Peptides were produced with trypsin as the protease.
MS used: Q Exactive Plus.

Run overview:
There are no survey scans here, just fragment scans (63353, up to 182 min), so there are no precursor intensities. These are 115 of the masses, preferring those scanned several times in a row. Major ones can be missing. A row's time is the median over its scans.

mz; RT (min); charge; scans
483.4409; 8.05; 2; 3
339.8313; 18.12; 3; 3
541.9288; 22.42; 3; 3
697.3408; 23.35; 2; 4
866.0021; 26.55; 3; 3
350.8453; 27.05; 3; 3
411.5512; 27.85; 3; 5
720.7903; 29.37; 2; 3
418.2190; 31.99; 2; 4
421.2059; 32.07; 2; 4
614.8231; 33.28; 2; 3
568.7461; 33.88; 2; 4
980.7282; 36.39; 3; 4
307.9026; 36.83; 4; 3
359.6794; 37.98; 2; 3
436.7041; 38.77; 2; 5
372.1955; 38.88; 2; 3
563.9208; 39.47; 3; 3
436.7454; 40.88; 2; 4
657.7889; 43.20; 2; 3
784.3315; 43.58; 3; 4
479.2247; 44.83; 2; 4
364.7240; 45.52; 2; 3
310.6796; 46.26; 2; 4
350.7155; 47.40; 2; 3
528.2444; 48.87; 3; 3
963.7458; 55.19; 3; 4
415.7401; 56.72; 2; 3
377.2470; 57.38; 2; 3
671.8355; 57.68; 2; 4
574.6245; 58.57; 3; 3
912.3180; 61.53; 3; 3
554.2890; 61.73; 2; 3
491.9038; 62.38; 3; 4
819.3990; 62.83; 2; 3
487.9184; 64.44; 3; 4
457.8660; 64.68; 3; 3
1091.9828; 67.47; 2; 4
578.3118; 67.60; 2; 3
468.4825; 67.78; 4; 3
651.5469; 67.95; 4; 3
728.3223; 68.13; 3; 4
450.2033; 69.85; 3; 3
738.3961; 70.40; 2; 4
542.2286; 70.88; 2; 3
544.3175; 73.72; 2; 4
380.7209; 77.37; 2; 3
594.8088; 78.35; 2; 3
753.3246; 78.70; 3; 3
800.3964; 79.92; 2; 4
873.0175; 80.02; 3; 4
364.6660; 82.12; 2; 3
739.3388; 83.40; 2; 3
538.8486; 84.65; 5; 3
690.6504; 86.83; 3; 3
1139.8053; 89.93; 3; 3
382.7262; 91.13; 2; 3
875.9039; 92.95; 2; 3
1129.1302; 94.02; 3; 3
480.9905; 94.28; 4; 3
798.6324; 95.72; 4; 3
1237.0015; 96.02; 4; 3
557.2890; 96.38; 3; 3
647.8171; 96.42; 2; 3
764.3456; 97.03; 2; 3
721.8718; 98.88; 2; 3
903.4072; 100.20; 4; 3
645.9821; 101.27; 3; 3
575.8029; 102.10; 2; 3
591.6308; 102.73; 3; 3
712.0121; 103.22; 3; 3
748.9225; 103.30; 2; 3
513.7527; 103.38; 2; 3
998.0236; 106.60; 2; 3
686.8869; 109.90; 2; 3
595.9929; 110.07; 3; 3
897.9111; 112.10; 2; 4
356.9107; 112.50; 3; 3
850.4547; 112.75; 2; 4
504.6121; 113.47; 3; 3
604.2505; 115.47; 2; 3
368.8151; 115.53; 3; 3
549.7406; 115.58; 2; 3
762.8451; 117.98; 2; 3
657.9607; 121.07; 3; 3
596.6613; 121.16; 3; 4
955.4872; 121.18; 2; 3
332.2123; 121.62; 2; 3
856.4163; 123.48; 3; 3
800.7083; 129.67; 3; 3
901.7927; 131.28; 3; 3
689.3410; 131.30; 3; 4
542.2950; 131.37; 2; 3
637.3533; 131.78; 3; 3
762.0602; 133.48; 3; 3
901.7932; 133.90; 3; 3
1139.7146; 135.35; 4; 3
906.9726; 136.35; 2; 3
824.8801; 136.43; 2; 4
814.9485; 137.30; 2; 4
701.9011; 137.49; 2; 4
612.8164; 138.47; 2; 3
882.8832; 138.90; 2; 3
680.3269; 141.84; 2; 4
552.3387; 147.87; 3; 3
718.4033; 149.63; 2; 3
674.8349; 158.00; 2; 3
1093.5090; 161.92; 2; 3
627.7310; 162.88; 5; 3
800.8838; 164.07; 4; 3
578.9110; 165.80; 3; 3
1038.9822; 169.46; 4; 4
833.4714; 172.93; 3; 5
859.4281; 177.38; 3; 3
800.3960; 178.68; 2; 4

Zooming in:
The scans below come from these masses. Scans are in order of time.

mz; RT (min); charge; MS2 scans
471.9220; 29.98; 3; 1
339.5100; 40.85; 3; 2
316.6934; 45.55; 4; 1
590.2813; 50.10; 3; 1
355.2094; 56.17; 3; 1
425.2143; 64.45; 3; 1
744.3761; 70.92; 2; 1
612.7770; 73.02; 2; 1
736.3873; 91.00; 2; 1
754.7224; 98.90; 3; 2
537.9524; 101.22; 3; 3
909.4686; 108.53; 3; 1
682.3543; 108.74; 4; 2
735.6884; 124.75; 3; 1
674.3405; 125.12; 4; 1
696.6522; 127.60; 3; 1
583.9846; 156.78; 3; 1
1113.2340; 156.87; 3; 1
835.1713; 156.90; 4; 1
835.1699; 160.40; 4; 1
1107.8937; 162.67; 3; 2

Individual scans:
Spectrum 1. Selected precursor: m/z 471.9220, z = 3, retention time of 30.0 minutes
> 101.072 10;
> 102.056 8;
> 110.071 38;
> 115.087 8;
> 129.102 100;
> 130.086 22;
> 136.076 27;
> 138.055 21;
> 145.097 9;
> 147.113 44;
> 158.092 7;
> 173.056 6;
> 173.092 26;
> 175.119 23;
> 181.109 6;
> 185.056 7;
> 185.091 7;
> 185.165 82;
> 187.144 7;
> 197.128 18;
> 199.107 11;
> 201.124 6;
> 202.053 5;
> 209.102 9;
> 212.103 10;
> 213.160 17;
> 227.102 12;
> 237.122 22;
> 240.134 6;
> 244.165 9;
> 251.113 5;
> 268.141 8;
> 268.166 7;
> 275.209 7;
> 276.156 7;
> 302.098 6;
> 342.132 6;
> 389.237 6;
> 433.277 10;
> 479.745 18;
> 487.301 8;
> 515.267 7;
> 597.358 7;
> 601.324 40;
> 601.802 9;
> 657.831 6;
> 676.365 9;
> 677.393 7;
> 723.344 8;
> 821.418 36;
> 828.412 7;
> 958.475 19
Fragment assignments: 147.113 y1 +K, 275.209 y2 +K, 433.277 y4 +GT, 821.418 y7 +C(cam)VE, 958.475 y8 +H, 479.745 y8++, 213.160 b2 +VL, 129.102 y1-H2O, 130.086 y1-NH3, 185.165 a2, 102.056 imm. E, 110.071 imm. H
Call: VLTAAHC(cam)VEGTKK [confident]

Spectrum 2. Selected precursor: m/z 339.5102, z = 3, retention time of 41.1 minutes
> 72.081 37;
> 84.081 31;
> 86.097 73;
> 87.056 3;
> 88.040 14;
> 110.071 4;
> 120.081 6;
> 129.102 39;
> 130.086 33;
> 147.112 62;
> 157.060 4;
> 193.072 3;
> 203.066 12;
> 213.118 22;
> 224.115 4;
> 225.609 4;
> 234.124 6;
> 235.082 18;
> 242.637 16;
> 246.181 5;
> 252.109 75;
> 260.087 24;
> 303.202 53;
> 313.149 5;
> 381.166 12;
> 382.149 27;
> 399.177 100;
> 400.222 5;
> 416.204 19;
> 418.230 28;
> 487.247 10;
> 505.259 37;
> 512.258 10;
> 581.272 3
Fragment assignments: 147.112 y1 +K, 246.181 y2 +V, 303.202 y3 +G, 418.230 y4 +D, 505.259 y5 +S, 252.109 b2 +NH, 399.177 b3 +F, 512.258 b4 +I, 129.102 y1-H2O, 130.086 y1-NH3, 400.222 y4-H2O, 487.247 y5-H2O, 235.082 b2-NH3, 381.166 b3-H2O, 382.149 b3-NH3, 87.056 a1, 224.115 a2, 203.066 internal SD, 260.087 internal SDG, 72.081 imm. V, 84.081 imm. K-NH3, 86.097 imm. L/I, 88.040 imm. D, 110.071 imm. H, 120.081 imm. F
Call: NHFISDGVK [confident]

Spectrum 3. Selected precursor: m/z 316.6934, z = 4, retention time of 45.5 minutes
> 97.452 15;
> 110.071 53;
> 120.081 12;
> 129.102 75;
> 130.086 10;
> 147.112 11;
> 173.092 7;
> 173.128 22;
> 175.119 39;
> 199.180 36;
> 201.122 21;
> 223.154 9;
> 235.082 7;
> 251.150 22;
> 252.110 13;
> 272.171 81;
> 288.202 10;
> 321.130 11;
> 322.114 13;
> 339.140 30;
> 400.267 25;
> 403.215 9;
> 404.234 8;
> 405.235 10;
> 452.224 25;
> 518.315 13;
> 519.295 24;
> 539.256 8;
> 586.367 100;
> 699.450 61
Fragment assignments: 175.119 y1 +R, 272.171 y2 +P, 400.267 y3 +K, 586.367 y5 +SV, 699.450 y6 +L, 519.295 y9++ +SNH, 199.180 a2, 173.128 internal LS-CO, 201.122 internal LS, 223.154 internal HL-CO, 251.150 internal HL, 252.110 internal NH, 321.130 internal SNH-H2O, 339.140 internal SNH, 452.224 internal LSNH, 110.071 imm. H
Call: ILSNHLSVKPR [probable]

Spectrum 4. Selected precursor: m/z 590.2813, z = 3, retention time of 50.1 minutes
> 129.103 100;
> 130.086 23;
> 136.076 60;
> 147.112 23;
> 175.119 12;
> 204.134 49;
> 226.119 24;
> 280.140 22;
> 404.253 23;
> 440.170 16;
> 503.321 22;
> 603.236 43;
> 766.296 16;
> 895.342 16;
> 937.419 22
Fragment assignments: 147.112 y1 +K, 204.134 y2 +G, 404.253 y4 +SL, 503.321 y5 +V, 280.140 b3 +AAH, 440.170 b4 +C(cam), 603.236 b5 +Y, 766.296 b6 +Y, 895.342 b7 +E, 129.103 y1-H2O, 130.086 y1-NH3, 136.076 imm. Y
Call: AAHC(cam)YYEENKVSLGK [confident]

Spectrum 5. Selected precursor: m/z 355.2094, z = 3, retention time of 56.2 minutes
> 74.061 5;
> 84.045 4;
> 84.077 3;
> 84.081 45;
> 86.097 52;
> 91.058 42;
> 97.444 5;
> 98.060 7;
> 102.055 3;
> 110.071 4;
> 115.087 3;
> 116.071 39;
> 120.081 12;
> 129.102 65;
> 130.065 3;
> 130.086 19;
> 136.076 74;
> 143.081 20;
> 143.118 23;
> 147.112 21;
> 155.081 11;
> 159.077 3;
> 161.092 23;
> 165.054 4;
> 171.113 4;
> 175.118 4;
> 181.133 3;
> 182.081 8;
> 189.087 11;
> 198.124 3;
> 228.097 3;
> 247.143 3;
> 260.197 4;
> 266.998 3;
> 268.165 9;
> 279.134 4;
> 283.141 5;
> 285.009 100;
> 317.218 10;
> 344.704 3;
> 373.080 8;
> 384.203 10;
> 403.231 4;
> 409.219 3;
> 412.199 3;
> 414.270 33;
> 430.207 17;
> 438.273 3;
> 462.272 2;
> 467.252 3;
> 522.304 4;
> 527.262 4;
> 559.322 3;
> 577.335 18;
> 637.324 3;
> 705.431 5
Fragment assignments: 147.112 y1 +K, 74.061 y1++, 260.197 y2 +I, 317.218 y3 +G, 414.270 y4 +P, 577.335 y5 +Y, 705.431 y6 +K, 438.273 y8++ +GL, 189.087 b2 +ST, 129.102 y1-H2O, 130.086 y1-NH3, 344.704 y6-NH3++, 228.097 b3-H2O, 161.092 a2, 268.165 internal PGI, 462.272 internal GLKY, 84.081 imm. K-NH3, 86.097 imm. L/I, 136.076 imm. Y
Call: STGLKYPGIK [confident]

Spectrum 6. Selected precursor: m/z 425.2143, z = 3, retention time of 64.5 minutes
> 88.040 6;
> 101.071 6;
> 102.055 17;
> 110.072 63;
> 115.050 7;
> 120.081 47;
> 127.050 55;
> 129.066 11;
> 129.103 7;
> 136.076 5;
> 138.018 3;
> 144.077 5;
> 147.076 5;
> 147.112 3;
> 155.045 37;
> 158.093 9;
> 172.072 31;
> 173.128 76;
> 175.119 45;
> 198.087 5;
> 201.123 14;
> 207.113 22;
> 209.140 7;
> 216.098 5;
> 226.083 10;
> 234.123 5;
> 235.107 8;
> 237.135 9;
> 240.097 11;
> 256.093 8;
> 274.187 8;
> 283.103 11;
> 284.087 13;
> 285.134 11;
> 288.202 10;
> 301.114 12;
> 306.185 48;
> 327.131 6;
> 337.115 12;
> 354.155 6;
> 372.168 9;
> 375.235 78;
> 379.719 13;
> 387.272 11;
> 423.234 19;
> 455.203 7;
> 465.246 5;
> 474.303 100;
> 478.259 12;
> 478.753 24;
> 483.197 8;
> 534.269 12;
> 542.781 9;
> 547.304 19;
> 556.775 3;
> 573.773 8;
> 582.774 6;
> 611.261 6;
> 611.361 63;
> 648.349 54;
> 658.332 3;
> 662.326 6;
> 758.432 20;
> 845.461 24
Fragment assignments: 175.119 y1 +R, 288.202 y2 +L, 375.235 y3 +S, 474.303 y4 +V, 611.361 y5 +H, 306.185 y5++, 758.432 y6 +F, 379.719 y6++, 845.461 y7 +S, 423.234 y7++, 172.072 b2 +GN, 301.114 b3 +E, 158.093 y1-NH3, 478.259 y8-H2O++, 478.753 y8-NH3++, 542.781 y9-H2O++, 155.045 b2-NH3, 283.103 b3-H2O, 284.087 b3-NH3, 144.077 a2, 173.128 internal SL-CO, 198.087 internal QS-H2O, 201.123 internal SL, 207.113 internal SF-CO, 209.140 internal HV-CO, 216.098 internal QS, 235.107 internal SF, 237.135 internal HV, 285.134 internal FH, 354.155 internal SFH-H2O, 372.168 internal SFH, 101.071 imm. Q, 102.055 imm. E, 110.072 imm. H, 120.081 imm. F
Call: GNEQSFHVSLR [confident]

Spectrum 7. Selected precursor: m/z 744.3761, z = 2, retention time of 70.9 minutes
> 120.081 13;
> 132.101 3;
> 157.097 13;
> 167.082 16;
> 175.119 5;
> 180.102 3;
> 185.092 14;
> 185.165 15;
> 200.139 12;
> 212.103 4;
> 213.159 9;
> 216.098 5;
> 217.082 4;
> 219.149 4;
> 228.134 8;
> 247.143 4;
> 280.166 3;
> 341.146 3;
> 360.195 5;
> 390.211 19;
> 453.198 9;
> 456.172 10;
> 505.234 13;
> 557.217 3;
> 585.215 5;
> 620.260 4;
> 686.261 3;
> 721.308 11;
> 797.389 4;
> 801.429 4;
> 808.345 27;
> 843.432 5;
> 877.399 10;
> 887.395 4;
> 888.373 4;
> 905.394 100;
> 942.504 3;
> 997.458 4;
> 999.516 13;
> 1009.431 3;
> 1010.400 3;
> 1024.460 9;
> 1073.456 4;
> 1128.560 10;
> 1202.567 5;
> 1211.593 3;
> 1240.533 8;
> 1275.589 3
Fragment assignments: 132.101 y1 +L, 843.432 y8, 942.504 y9 +V, 999.516 y10 +G, 1128.560 y11 +E, 1275.589 y12 +M(ox), 213.159 b2 +VL, 360.195 b3 +M(ox), 801.429 b7, 1211.593 y12-CH4SO, 185.165 a2
Call: VLM(ox)EGVRPSNADAL [confident]

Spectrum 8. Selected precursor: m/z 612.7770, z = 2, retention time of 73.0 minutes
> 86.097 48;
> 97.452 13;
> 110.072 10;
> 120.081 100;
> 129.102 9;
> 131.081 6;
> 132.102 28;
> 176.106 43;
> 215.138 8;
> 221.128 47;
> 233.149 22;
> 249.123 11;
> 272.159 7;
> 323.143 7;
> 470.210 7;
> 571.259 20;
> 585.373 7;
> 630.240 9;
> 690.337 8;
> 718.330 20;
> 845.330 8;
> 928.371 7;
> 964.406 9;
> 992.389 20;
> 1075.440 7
Fragment assignments: 132.102 y1 +L, 233.149 y2 +T, 249.123 b2 +FT, 571.259 b5 +GQH, 718.330 b6 +F, 992.389 b9 +C(cam)GG, 215.138 y2-H2O, 272.159 y3-H2O, 1075.440 b10-H2O, 221.128 a2, 690.337 a6, 964.406 a9, 323.143 internal GQH, 470.210 internal GQHF, 86.097 imm. L/I, 110.072 imm. H, 120.081 imm. F
Call: FTGQHFC(cam)GGTL [confident]

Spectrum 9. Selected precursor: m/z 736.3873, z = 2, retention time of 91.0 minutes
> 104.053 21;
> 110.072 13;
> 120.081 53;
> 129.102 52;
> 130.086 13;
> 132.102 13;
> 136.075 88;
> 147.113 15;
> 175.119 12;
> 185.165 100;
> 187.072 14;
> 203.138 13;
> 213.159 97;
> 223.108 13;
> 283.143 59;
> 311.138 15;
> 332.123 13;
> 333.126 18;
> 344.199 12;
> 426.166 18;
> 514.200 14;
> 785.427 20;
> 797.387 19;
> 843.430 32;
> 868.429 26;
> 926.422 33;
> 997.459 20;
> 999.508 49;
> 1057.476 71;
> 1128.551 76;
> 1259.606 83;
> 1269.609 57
Against scan 7, this peptide measures about 15.98 Da lighter. Shared peaks include scan 7's b2, y1, y8, y10 and y11. Moved by the same mass: that scan's y12 to 1259.606.
Fragment assignments: 132.102 y1 +L, 203.138 y2 +A, 843.430 y8, 999.508 y10 +GV, 1128.551 y11 +E, 1259.606 y12 +M, 213.159 b2 +VL, 344.199 b3 +M, 785.427 b7, 1269.609 b12, 185.165 a2, 187.072 internal EG, 104.053 imm. M
Call: VLMEGVRPSNADAL [probable]

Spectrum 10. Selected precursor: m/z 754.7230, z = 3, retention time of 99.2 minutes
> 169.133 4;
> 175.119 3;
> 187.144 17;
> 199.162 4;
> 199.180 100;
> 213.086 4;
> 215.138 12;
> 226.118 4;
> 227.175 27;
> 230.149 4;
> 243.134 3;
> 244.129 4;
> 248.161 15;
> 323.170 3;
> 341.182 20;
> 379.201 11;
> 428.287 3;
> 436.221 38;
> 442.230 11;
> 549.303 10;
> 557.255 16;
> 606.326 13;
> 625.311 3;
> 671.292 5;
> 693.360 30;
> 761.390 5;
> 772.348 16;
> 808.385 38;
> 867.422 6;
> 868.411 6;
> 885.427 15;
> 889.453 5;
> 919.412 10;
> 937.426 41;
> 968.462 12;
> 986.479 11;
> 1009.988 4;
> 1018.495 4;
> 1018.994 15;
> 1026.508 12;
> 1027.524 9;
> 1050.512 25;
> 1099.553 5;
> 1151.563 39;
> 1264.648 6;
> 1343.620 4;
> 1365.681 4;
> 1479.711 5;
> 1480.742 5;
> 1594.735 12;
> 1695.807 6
Fragment assignments: 248.161 y2 +TK, 379.201 y3 +M, 436.221 y4 +G, 549.303 y5 +I, 606.326 y6 +G, 693.360 y7 +S, 808.385 y8 +D, 937.426 y9 +E, 1050.512 y10 +I, 1151.563 y11 +T, 1264.648 y12 +L, 1365.681 y13 +T, 1695.807 y16 +TN(deam)N, 1018.495 y19++ +PDK, 227.175 b2 +II, 230.149 y2-H2O, 919.412 y9-H2O, 1009.988 y19-NH3++, 199.180 a2, 187.144 internal TL-CO, 213.086 internal PD, 215.138 internal TL, 243.134 internal IE, 244.129 internal DK, 341.182 internal PDK, 442.230 internal PDKT, 557.255 internal PDKTN(deam)
Call: IIPDKTN(deam)NTLTIEDSGIGMTK [possible]; else IIPDKTNN(deam)TLTIEDSGIGMTK [unlikely]

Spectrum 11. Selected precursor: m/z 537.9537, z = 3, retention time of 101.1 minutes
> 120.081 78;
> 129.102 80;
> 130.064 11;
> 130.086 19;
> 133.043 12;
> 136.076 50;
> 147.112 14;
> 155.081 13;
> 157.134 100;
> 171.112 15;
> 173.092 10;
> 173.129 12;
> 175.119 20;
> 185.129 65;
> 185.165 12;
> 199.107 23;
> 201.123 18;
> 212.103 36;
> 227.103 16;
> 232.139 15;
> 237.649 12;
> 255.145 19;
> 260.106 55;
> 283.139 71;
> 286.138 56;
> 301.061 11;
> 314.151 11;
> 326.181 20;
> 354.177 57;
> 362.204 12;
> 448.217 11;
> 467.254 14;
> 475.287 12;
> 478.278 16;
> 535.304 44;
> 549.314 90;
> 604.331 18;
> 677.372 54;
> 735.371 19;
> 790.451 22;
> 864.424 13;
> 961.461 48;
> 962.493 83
Fragment assignments: 147.112 y1 +K, 362.204 y3 +SQ, 475.287 y4 +L, 604.331 y5 +E, 735.371 y6 +M, 961.461 y8 +PE, 185.129 b2 +AI, 129.102 y1-H2O, 130.086 y1-NH3, 173.092 y3-NH3++, 157.134 a2, 212.103 internal PGG, 283.139 internal PGGA, 354.177 internal PGGAA
Call: AILPGGAAPEMELSQK [confident]

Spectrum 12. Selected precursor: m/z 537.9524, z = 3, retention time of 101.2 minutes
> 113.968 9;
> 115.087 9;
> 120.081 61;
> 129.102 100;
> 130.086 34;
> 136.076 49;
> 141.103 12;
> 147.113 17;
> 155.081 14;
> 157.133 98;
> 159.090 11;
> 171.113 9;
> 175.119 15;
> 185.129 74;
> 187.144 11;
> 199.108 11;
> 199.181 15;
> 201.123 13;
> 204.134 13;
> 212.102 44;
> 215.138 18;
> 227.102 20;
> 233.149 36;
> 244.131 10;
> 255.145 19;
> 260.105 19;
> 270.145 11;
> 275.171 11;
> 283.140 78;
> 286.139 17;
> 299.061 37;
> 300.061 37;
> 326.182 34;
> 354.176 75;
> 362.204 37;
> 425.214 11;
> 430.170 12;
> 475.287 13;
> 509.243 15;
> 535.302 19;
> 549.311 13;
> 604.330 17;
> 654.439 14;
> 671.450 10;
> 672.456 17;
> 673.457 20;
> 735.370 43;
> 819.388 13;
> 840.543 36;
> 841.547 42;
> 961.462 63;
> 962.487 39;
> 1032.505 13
The same precursor as scan 11 and at about the same time. The peaks in common include that scan's b2, y1, y3, y4, y5, y6 and y8.
Fragment assignments: 147.113 y1 +K, 275.171 y2 +Q, 362.204 y3 +S, 475.287 y4 +L, 604.330 y5 +E, 735.370 y6 +M, 961.462 y8 +PE, 1032.505 y9 +A, 185.129 b2 +AI, 129.102 y1-H2O, 130.086 y1-NH3, 157.133 a2, 212.102 internal PGG, 283.140 internal PGGA, 354.176 internal PGGAA
Call: AILPGGAAPEMELSQK [confident]

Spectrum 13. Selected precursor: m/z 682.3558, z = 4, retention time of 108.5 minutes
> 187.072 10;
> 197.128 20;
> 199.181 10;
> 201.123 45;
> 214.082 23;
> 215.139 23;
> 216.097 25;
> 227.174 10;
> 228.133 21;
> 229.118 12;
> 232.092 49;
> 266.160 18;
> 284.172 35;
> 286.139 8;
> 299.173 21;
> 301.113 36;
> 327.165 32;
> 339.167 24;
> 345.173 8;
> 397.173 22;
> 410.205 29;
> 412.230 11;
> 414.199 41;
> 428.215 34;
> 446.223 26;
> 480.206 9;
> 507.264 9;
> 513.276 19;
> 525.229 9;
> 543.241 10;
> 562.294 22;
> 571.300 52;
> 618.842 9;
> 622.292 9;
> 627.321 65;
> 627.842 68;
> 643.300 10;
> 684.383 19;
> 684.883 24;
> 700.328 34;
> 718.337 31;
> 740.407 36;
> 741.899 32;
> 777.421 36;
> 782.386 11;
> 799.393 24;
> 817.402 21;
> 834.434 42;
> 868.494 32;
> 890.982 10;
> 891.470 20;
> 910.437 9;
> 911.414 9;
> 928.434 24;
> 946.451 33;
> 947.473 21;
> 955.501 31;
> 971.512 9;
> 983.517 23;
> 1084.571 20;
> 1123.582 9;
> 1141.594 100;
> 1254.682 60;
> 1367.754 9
Fragment assignments: 284.172 y2 +HK, 412.230 y4 +GA, 513.276 y5 +T, 627.321 y6 +N, 740.407 y7 +I, 868.494 y8 +K, 983.517 y9 +D, 1084.571 y10 +T, 1141.594 y11 +G, 571.300 y11++, 1254.682 y12 +L, 627.842 y12++, 1367.754 y13 +I, 684.383 y13++, 741.899 y14++ +D, 777.421 y15++ +A, 834.434 y16++ +N, 890.982 y17++ +L, 955.501 y18++ +E, 232.092 b3 +SGS, 345.173 b4 +L, 446.223 b5 +T, 718.337 b8 +SQG, 817.402 b9 +V, 946.451 b10 +E, 266.160 y2-H2O, 1123.582 y11-H2O, 562.294 y11-H2O++, 618.842 y12-H2O++, 214.082 b3-H2O, 327.165 b4-H2O, 428.215 b5-H2O, 643.300 b7-H2O, 700.328 b8-H2O, 799.393 b9-H2O, 928.434 b10-H2O, 187.072 internal AD, 197.128 internal LT-H2O, 199.181 internal IL-CO, 201.123 internal SL, 215.139 internal LT, 216.097 internal SQ, 227.174 internal IL, 228.133 internal LN, 229.118 internal VE, 286.139 internal GVE, 299.173 internal LNA, 301.113 internal NAD, 414.199 internal QGVE, 684.883 y13++ isotope
Call: SGSLTSQGVELNADILGTDKINTGAHK [confident]

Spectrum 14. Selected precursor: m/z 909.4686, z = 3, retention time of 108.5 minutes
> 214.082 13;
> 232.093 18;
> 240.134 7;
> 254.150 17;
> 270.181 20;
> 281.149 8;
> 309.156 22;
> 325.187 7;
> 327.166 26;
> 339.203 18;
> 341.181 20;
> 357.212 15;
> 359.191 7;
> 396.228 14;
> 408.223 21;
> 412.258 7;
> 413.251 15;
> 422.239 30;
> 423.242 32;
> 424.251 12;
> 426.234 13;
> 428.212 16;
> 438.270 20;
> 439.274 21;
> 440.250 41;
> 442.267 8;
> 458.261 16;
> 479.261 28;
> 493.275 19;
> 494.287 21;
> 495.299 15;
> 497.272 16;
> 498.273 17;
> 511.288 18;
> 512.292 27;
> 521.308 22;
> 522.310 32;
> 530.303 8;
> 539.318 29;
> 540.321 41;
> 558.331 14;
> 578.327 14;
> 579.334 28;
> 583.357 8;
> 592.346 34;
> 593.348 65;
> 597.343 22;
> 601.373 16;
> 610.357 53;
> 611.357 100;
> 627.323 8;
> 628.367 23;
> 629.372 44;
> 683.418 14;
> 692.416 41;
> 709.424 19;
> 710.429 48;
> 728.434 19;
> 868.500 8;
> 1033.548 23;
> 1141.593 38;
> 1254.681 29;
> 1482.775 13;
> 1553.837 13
The same neutral mass as scan 13, at another charge and at about the same time. Shared peaks include scan 13's b3, y6, y8, y11 and y12.
Fragment assignments: 627.323 y6, 868.500 y8 +KI, 1141.593 y11 +GTD, 1254.681 y12 +L, 1553.837 y15 +ADI, 1033.548 y20++, 232.093 b3 +SGS, 214.082 b3-H2O, 327.166 b4-H2O, 428.212 b5-H2O
Call: SGSLTSQGVELNADILGTDKINTGAHK [probable]

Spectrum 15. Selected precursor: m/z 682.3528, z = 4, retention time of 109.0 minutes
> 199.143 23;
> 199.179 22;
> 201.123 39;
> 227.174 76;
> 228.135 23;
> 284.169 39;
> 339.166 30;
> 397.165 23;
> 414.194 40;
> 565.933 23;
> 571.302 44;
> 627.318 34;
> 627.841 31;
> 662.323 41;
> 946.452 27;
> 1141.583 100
Same precursor as scan 13. Shared peaks include scan 13's b10, y2, y6, y11, y11++ and y12++.
Fragment assignments: 284.169 y2 +HK, 627.318 y6, 1141.583 y11, 571.302 y11++, 627.841 y12++ +L, 946.452 b10, 199.179 internal IL-CO, 201.123 internal SL, 227.174 internal IL, 228.135 internal LN, 414.194 internal QGVE
Call: SGSLTSQGVELNADILGTDKINTGAHK [possible]

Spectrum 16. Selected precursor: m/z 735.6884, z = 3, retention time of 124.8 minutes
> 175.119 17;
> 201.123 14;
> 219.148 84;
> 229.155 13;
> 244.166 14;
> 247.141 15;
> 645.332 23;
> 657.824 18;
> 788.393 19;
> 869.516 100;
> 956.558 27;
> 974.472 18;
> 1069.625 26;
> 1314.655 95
Fragment assignments: 244.166 y2 +PK, 788.393 y8, 974.472 y9 +W, 1314.655 y12 +PDK, 657.824 y12++, 247.141 b2 +FV, 219.148 a2, 201.123 internal VT
Call: FVTDEEGIPDKWMGLDAGPK [probable]

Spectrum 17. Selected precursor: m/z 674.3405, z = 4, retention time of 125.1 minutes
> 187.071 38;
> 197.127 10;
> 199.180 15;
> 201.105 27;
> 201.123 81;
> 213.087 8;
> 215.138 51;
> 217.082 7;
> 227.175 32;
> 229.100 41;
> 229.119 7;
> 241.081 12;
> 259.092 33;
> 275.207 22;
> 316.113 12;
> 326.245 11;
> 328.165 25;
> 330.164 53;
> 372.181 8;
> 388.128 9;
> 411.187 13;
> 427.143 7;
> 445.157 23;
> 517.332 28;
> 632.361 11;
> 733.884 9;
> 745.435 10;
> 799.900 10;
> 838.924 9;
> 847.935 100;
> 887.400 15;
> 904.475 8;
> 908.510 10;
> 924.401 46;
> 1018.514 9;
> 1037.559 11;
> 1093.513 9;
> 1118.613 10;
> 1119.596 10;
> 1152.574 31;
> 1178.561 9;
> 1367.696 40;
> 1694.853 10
Fragment assignments: 275.207 y2 +KK, 517.332 y4 +EL, 632.361 y5 +D, 745.435 y6 +L, 908.510 y7 +Y, 1037.559 y8 +E, 1152.574 y9 +D, 1367.696 y11 +SK, 733.884 y12++ +V, 1694.853 y14 +PM, 847.935 y14++, 904.475 y15++ +I, 201.123 b2 +SI, 330.164 b3 +E, 887.400 b8, 838.924 y14-H2O++, 187.071 internal GE, 201.105 internal PM-CO, 229.100 internal PM, 229.119 internal LD, 241.081 internal EE-H2O, 259.092 internal EE, 316.113 internal GEE, 328.165 internal PMV, 445.157 internal GEEE
Call: SIELGEEEIPMVSKDEYLDELKK [confident]

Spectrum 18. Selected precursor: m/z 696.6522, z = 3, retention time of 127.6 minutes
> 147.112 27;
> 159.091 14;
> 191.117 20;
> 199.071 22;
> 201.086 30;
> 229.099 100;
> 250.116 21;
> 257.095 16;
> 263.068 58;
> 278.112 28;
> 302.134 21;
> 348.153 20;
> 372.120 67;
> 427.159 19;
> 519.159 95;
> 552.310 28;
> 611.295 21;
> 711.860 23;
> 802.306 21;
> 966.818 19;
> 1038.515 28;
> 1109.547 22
Fragment assignments: 147.112 y1 +K, 552.310 y4 +NYK, 1038.515 y8, 1109.547 y9 +A, 711.860 y12++ +AEL, 257.095 b2 +C(pyrocam)L, 372.120 b3 +D, 519.159 b4 +M(ox), 802.306 b7-CH4SO, 229.099 a2, 201.086 internal AE, 250.116 internal NY-CO, 263.068 internal DM(ox), 278.112 internal NY, 348.153 internal FAE
Call: C(pyrocam)LDM(ox)FAELAENKDNYKK [likely]

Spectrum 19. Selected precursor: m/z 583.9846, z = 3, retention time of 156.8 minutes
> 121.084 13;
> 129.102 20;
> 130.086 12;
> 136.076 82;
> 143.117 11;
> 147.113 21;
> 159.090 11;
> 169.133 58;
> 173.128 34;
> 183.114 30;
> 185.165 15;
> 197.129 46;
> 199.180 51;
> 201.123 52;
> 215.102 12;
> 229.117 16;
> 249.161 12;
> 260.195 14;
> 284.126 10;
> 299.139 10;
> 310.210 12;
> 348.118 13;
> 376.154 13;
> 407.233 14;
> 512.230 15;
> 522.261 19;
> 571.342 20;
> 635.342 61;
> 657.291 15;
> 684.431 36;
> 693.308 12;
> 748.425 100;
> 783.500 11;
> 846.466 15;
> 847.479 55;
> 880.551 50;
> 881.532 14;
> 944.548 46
Fragment assignments: 147.113 y1 +K, 260.195 y2 +I, 407.233 y3 +M(ox), 522.261 y4 +D, 635.342 y5 +L, 748.425 y6 +I, 847.479 y7 +V, 944.548 y8 +P, 229.117 b2 +EV, 693.308 b6, 129.102 y1-H2O, 130.086 y1-NH3, 571.342 y5-CH4SO, 684.431 y6-CH4SO, 783.500 y7-CH4SO, 880.551 y8-CH4SO, 512.230 b5-H2O, 201.123 a2, 169.133 internal PV-CO, 197.129 internal PV, 215.102 internal VD, 310.210 internal LPV, 376.154 internal LDM(ox), 136.076 imm. Y
Call: EVVDSYLPVILDM(ox)IK [confident]

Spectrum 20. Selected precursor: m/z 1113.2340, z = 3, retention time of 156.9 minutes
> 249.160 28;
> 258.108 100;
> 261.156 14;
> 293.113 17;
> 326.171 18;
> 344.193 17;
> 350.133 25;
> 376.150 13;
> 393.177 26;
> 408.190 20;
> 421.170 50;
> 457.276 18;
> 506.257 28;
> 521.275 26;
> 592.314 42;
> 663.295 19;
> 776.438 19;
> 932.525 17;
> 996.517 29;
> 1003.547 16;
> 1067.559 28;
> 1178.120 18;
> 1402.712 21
Fragment assignments: 261.156 y2 +NK, 408.190 y3 +M(ox), 521.275 y4 +L, 592.314 y5 +A, 776.438 y7 +AL, 996.517 y9 +GY, 1067.559 y10 +A, 1402.712 y25++, 258.108 b3 +AGE, 421.170 b4 +Y, 663.295 b6 +IE, 344.193 y3-CH4SO, 457.276 y4-CH4SO, 932.525 y9-CH4SO, 393.177 a4, 293.113 internal EY, 350.133 internal GEY
Call: AGEYIEASYMNLQRPYTVAIAGYALALM(ox)NK [probable]

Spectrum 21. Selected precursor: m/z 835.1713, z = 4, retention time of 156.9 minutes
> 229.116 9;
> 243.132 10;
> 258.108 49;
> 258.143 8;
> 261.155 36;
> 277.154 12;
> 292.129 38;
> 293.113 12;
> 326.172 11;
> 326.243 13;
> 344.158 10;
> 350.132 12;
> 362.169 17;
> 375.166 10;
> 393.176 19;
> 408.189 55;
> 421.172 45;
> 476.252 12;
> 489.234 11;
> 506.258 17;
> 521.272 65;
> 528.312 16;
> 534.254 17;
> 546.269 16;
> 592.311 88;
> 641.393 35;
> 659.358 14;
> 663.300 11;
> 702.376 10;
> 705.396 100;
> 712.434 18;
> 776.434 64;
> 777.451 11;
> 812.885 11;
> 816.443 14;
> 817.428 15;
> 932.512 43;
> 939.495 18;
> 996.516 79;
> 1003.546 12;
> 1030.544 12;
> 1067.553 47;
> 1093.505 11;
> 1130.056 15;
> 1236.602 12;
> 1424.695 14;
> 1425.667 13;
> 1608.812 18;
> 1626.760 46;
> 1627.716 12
The same neutral mass as scan 20, at another charge and at about the same time. Shared peaks include that scan's b6, y2, y3, y4, y5, y7, y9 and y10.
Fragment assignments: 261.155 y2 +NK, 408.189 y3 +M(ox), 521.272 y4 +L, 592.311 y5 +A, 705.396 y6 +L, 776.434 y7 +A, 939.495 y8 +Y, 996.516 y9 +G, 1067.553 y10 +A, 258.108 b3 +AGE, 421.172 b4 +Y, 534.254 b5 +I, 663.300 b6 +E, 1626.760 b14, 528.312 y5-CH4SO, 641.393 y6-CH4SO, 712.434 y7-CH4SO, 932.512 y9-CH4SO, 393.176 a4, 506.258 a5, 243.132 internal IE, 277.154 internal YI, 292.129 internal AGY, 293.113 internal EY, 344.158 internal PYT-H2O, 350.132 internal GEY, 362.169 internal PYT, 375.166 internal LM(ox)N
Call: AGEYIEASYMNLQRPYTVAIAGYALALM(ox)NK [probable]

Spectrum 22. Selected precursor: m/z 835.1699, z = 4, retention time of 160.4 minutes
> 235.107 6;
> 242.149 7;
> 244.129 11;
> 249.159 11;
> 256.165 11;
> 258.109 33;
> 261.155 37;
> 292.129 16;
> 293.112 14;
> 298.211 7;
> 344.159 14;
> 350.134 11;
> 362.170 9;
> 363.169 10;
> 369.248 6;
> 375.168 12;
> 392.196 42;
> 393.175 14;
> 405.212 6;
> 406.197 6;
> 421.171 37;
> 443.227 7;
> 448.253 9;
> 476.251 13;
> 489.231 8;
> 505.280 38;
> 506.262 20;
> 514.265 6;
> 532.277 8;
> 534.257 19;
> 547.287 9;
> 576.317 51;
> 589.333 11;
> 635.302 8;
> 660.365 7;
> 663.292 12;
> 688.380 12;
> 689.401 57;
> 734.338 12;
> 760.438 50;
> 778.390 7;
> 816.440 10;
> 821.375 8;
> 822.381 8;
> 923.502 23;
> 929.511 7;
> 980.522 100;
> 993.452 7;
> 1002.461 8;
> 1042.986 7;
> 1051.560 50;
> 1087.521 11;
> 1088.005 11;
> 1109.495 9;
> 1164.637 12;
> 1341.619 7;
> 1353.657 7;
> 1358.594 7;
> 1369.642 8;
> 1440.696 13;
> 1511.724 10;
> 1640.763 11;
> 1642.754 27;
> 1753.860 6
The same precursor as scan 21, but 4 min later. A modification may sit on another residue here, which would move the fragments between the two sites. Recurring here: that scan's b3, b4, b5, b6 and y2.
Fragment assignments: 261.155 y2 +NK, 392.196 y3 +M, 505.280 y4 +L, 576.317 y5 +A, 689.401 y6 +L, 760.438 y7 +A, 923.502 y8 +Y, 980.522 y9 +G, 1051.560 y10 +A, 1164.637 y11 +I, 258.109 b3 +AGE, 421.171 b4 +Y, 534.257 b5 +I, 663.292 b6 +E, 734.338 b7 +A, 821.375 b8 +S, 1358.594 b12, 1642.754 b14 +QR, 1002.461 b17++ +PYT, 1087.521 b19++ +VA, 244.129 y2-NH3, 375.168 y3-NH3, 993.452 b17-H2O++, 1042.986 b18-H2O++, 393.175 a4, 506.262 a5, 635.302 a6, 235.107 internal YA, 242.149 internal LQ, 256.165 internal AIA, 292.129 internal AGY, 293.112 internal EY, 298.211 internal LAL, 344.159 internal PYT-H2O, 350.134 internal GEY, 362.170 internal PYT, 369.248 internal ALAL, 405.212 internal IAGY, 406.197 internal EYI, 532.277 internal PYTVA, 822.381 b8 isotope
Call: AGEYIEASYM(ox)NLQRPYTVAIAGYALALMNK [confident]

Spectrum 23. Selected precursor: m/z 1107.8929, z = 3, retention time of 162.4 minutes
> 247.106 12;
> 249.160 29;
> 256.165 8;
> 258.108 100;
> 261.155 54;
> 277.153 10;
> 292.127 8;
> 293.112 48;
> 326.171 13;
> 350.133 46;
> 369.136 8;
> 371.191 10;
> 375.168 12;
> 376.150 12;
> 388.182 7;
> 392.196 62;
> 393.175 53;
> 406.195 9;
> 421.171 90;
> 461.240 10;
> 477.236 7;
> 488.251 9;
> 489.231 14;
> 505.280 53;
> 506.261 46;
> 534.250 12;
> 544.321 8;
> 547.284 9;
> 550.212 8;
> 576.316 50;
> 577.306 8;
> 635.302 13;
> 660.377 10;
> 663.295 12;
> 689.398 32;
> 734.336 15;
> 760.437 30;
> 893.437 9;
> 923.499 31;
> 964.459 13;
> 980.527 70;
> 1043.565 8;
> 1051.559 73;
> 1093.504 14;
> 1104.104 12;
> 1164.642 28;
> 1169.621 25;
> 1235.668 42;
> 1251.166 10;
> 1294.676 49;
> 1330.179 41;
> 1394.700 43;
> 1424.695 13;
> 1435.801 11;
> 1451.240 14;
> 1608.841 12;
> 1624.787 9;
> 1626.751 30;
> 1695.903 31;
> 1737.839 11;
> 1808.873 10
Relative to scan 22, the neutral mass is about 15.99 Da lighter. Recurring here: scan 22's y4, y5, y6, y7, y8, y9, y10 and y11. Moved by the same mass: that scan's b14 to 1626.751.
Fragment assignments: 261.155 y2 +NK, 392.196 y3 +M, 505.280 y4 +L, 576.316 y5 +A, 689.398 y6 +L, 760.437 y7 +A, 923.499 y8 +Y, 980.527 y9 +G, 1051.559 y10 +A, 1164.642 y11 +I, 1235.668 y12 +A, 1435.801 y14 +TV, 1695.903 y16 +PY, 1104.104 y20++, 1169.621 y21++ +M, 1251.166 y22++ +Y, 1294.676 y23++ +S, 1330.179 y24++ +A, 1394.700 y25++ +E, 1451.240 y26++ +I, 258.108 b3 +AGE, 421.171 b4 +Y, 534.250 b5 +I, 663.295 b6 +E, 734.336 b7 +A, 1626.751 b14, 375.168 y3-NH3, 488.251 y4-NH3, 393.175 a4, 506.261 a5, 635.302 a6, 249.160 internal YI-CO, 256.165 internal AIA, 277.153 internal YI, 292.127 internal AGY, 293.112 internal EY, 350.133 internal GEY, 406.195 internal EYI, 461.240 internal PYTV, 477.236 internal YIEA
Call: AGEYIEASYMNLQRPYTVAIAGYALALMNK [confident]

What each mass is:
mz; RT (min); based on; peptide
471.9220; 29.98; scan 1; VLTAAHC(cam)VEGTKK
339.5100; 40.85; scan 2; NHFISDGVK
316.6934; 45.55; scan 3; ILSNHLSVKPR
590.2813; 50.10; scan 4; AAHC(cam)YYEENKVSLGK
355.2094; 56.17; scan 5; STGLKYPGIK
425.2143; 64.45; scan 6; GNEQSFHVSLR
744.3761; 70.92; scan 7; VLM(ox)EGVRPSNADAL
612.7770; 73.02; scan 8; FTGQHFC(cam)GGTL
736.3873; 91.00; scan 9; VLMEGVRPSNADAL
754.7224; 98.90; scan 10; IIPDKTN(deam)NTLTIEDSGIGMTK (only a guess)
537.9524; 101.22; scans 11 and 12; AILPGGAAPEMELSQK
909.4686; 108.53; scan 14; SGSLTSQGVELNADILGTDKINTGAHK
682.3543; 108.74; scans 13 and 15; SGSLTSQGVELNADILGTDKINTGAHK
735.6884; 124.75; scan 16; FVTDEEGIPDKWMGLDAGPK
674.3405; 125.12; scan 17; SIELGEEEIPMVSKDEYLDELKK
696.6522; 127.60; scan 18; C(pyrocam)LDM(ox)FAELAENKDNYKK (uncertain)
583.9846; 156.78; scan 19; EVVDSYLPVILDM(ox)IK
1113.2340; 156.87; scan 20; AGEYIEASYMNLQRPYTVAIAGYALALM(ox)NK
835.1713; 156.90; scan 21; AGEYIEASYMNLQRPYTVAIAGYALALM(ox)NK
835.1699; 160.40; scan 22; AGEYIEASYM(ox)NLQRPYTVAIAGYALALMNK
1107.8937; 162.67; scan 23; AGEYIEASYMNLQRPYTVAIAGYALALMNK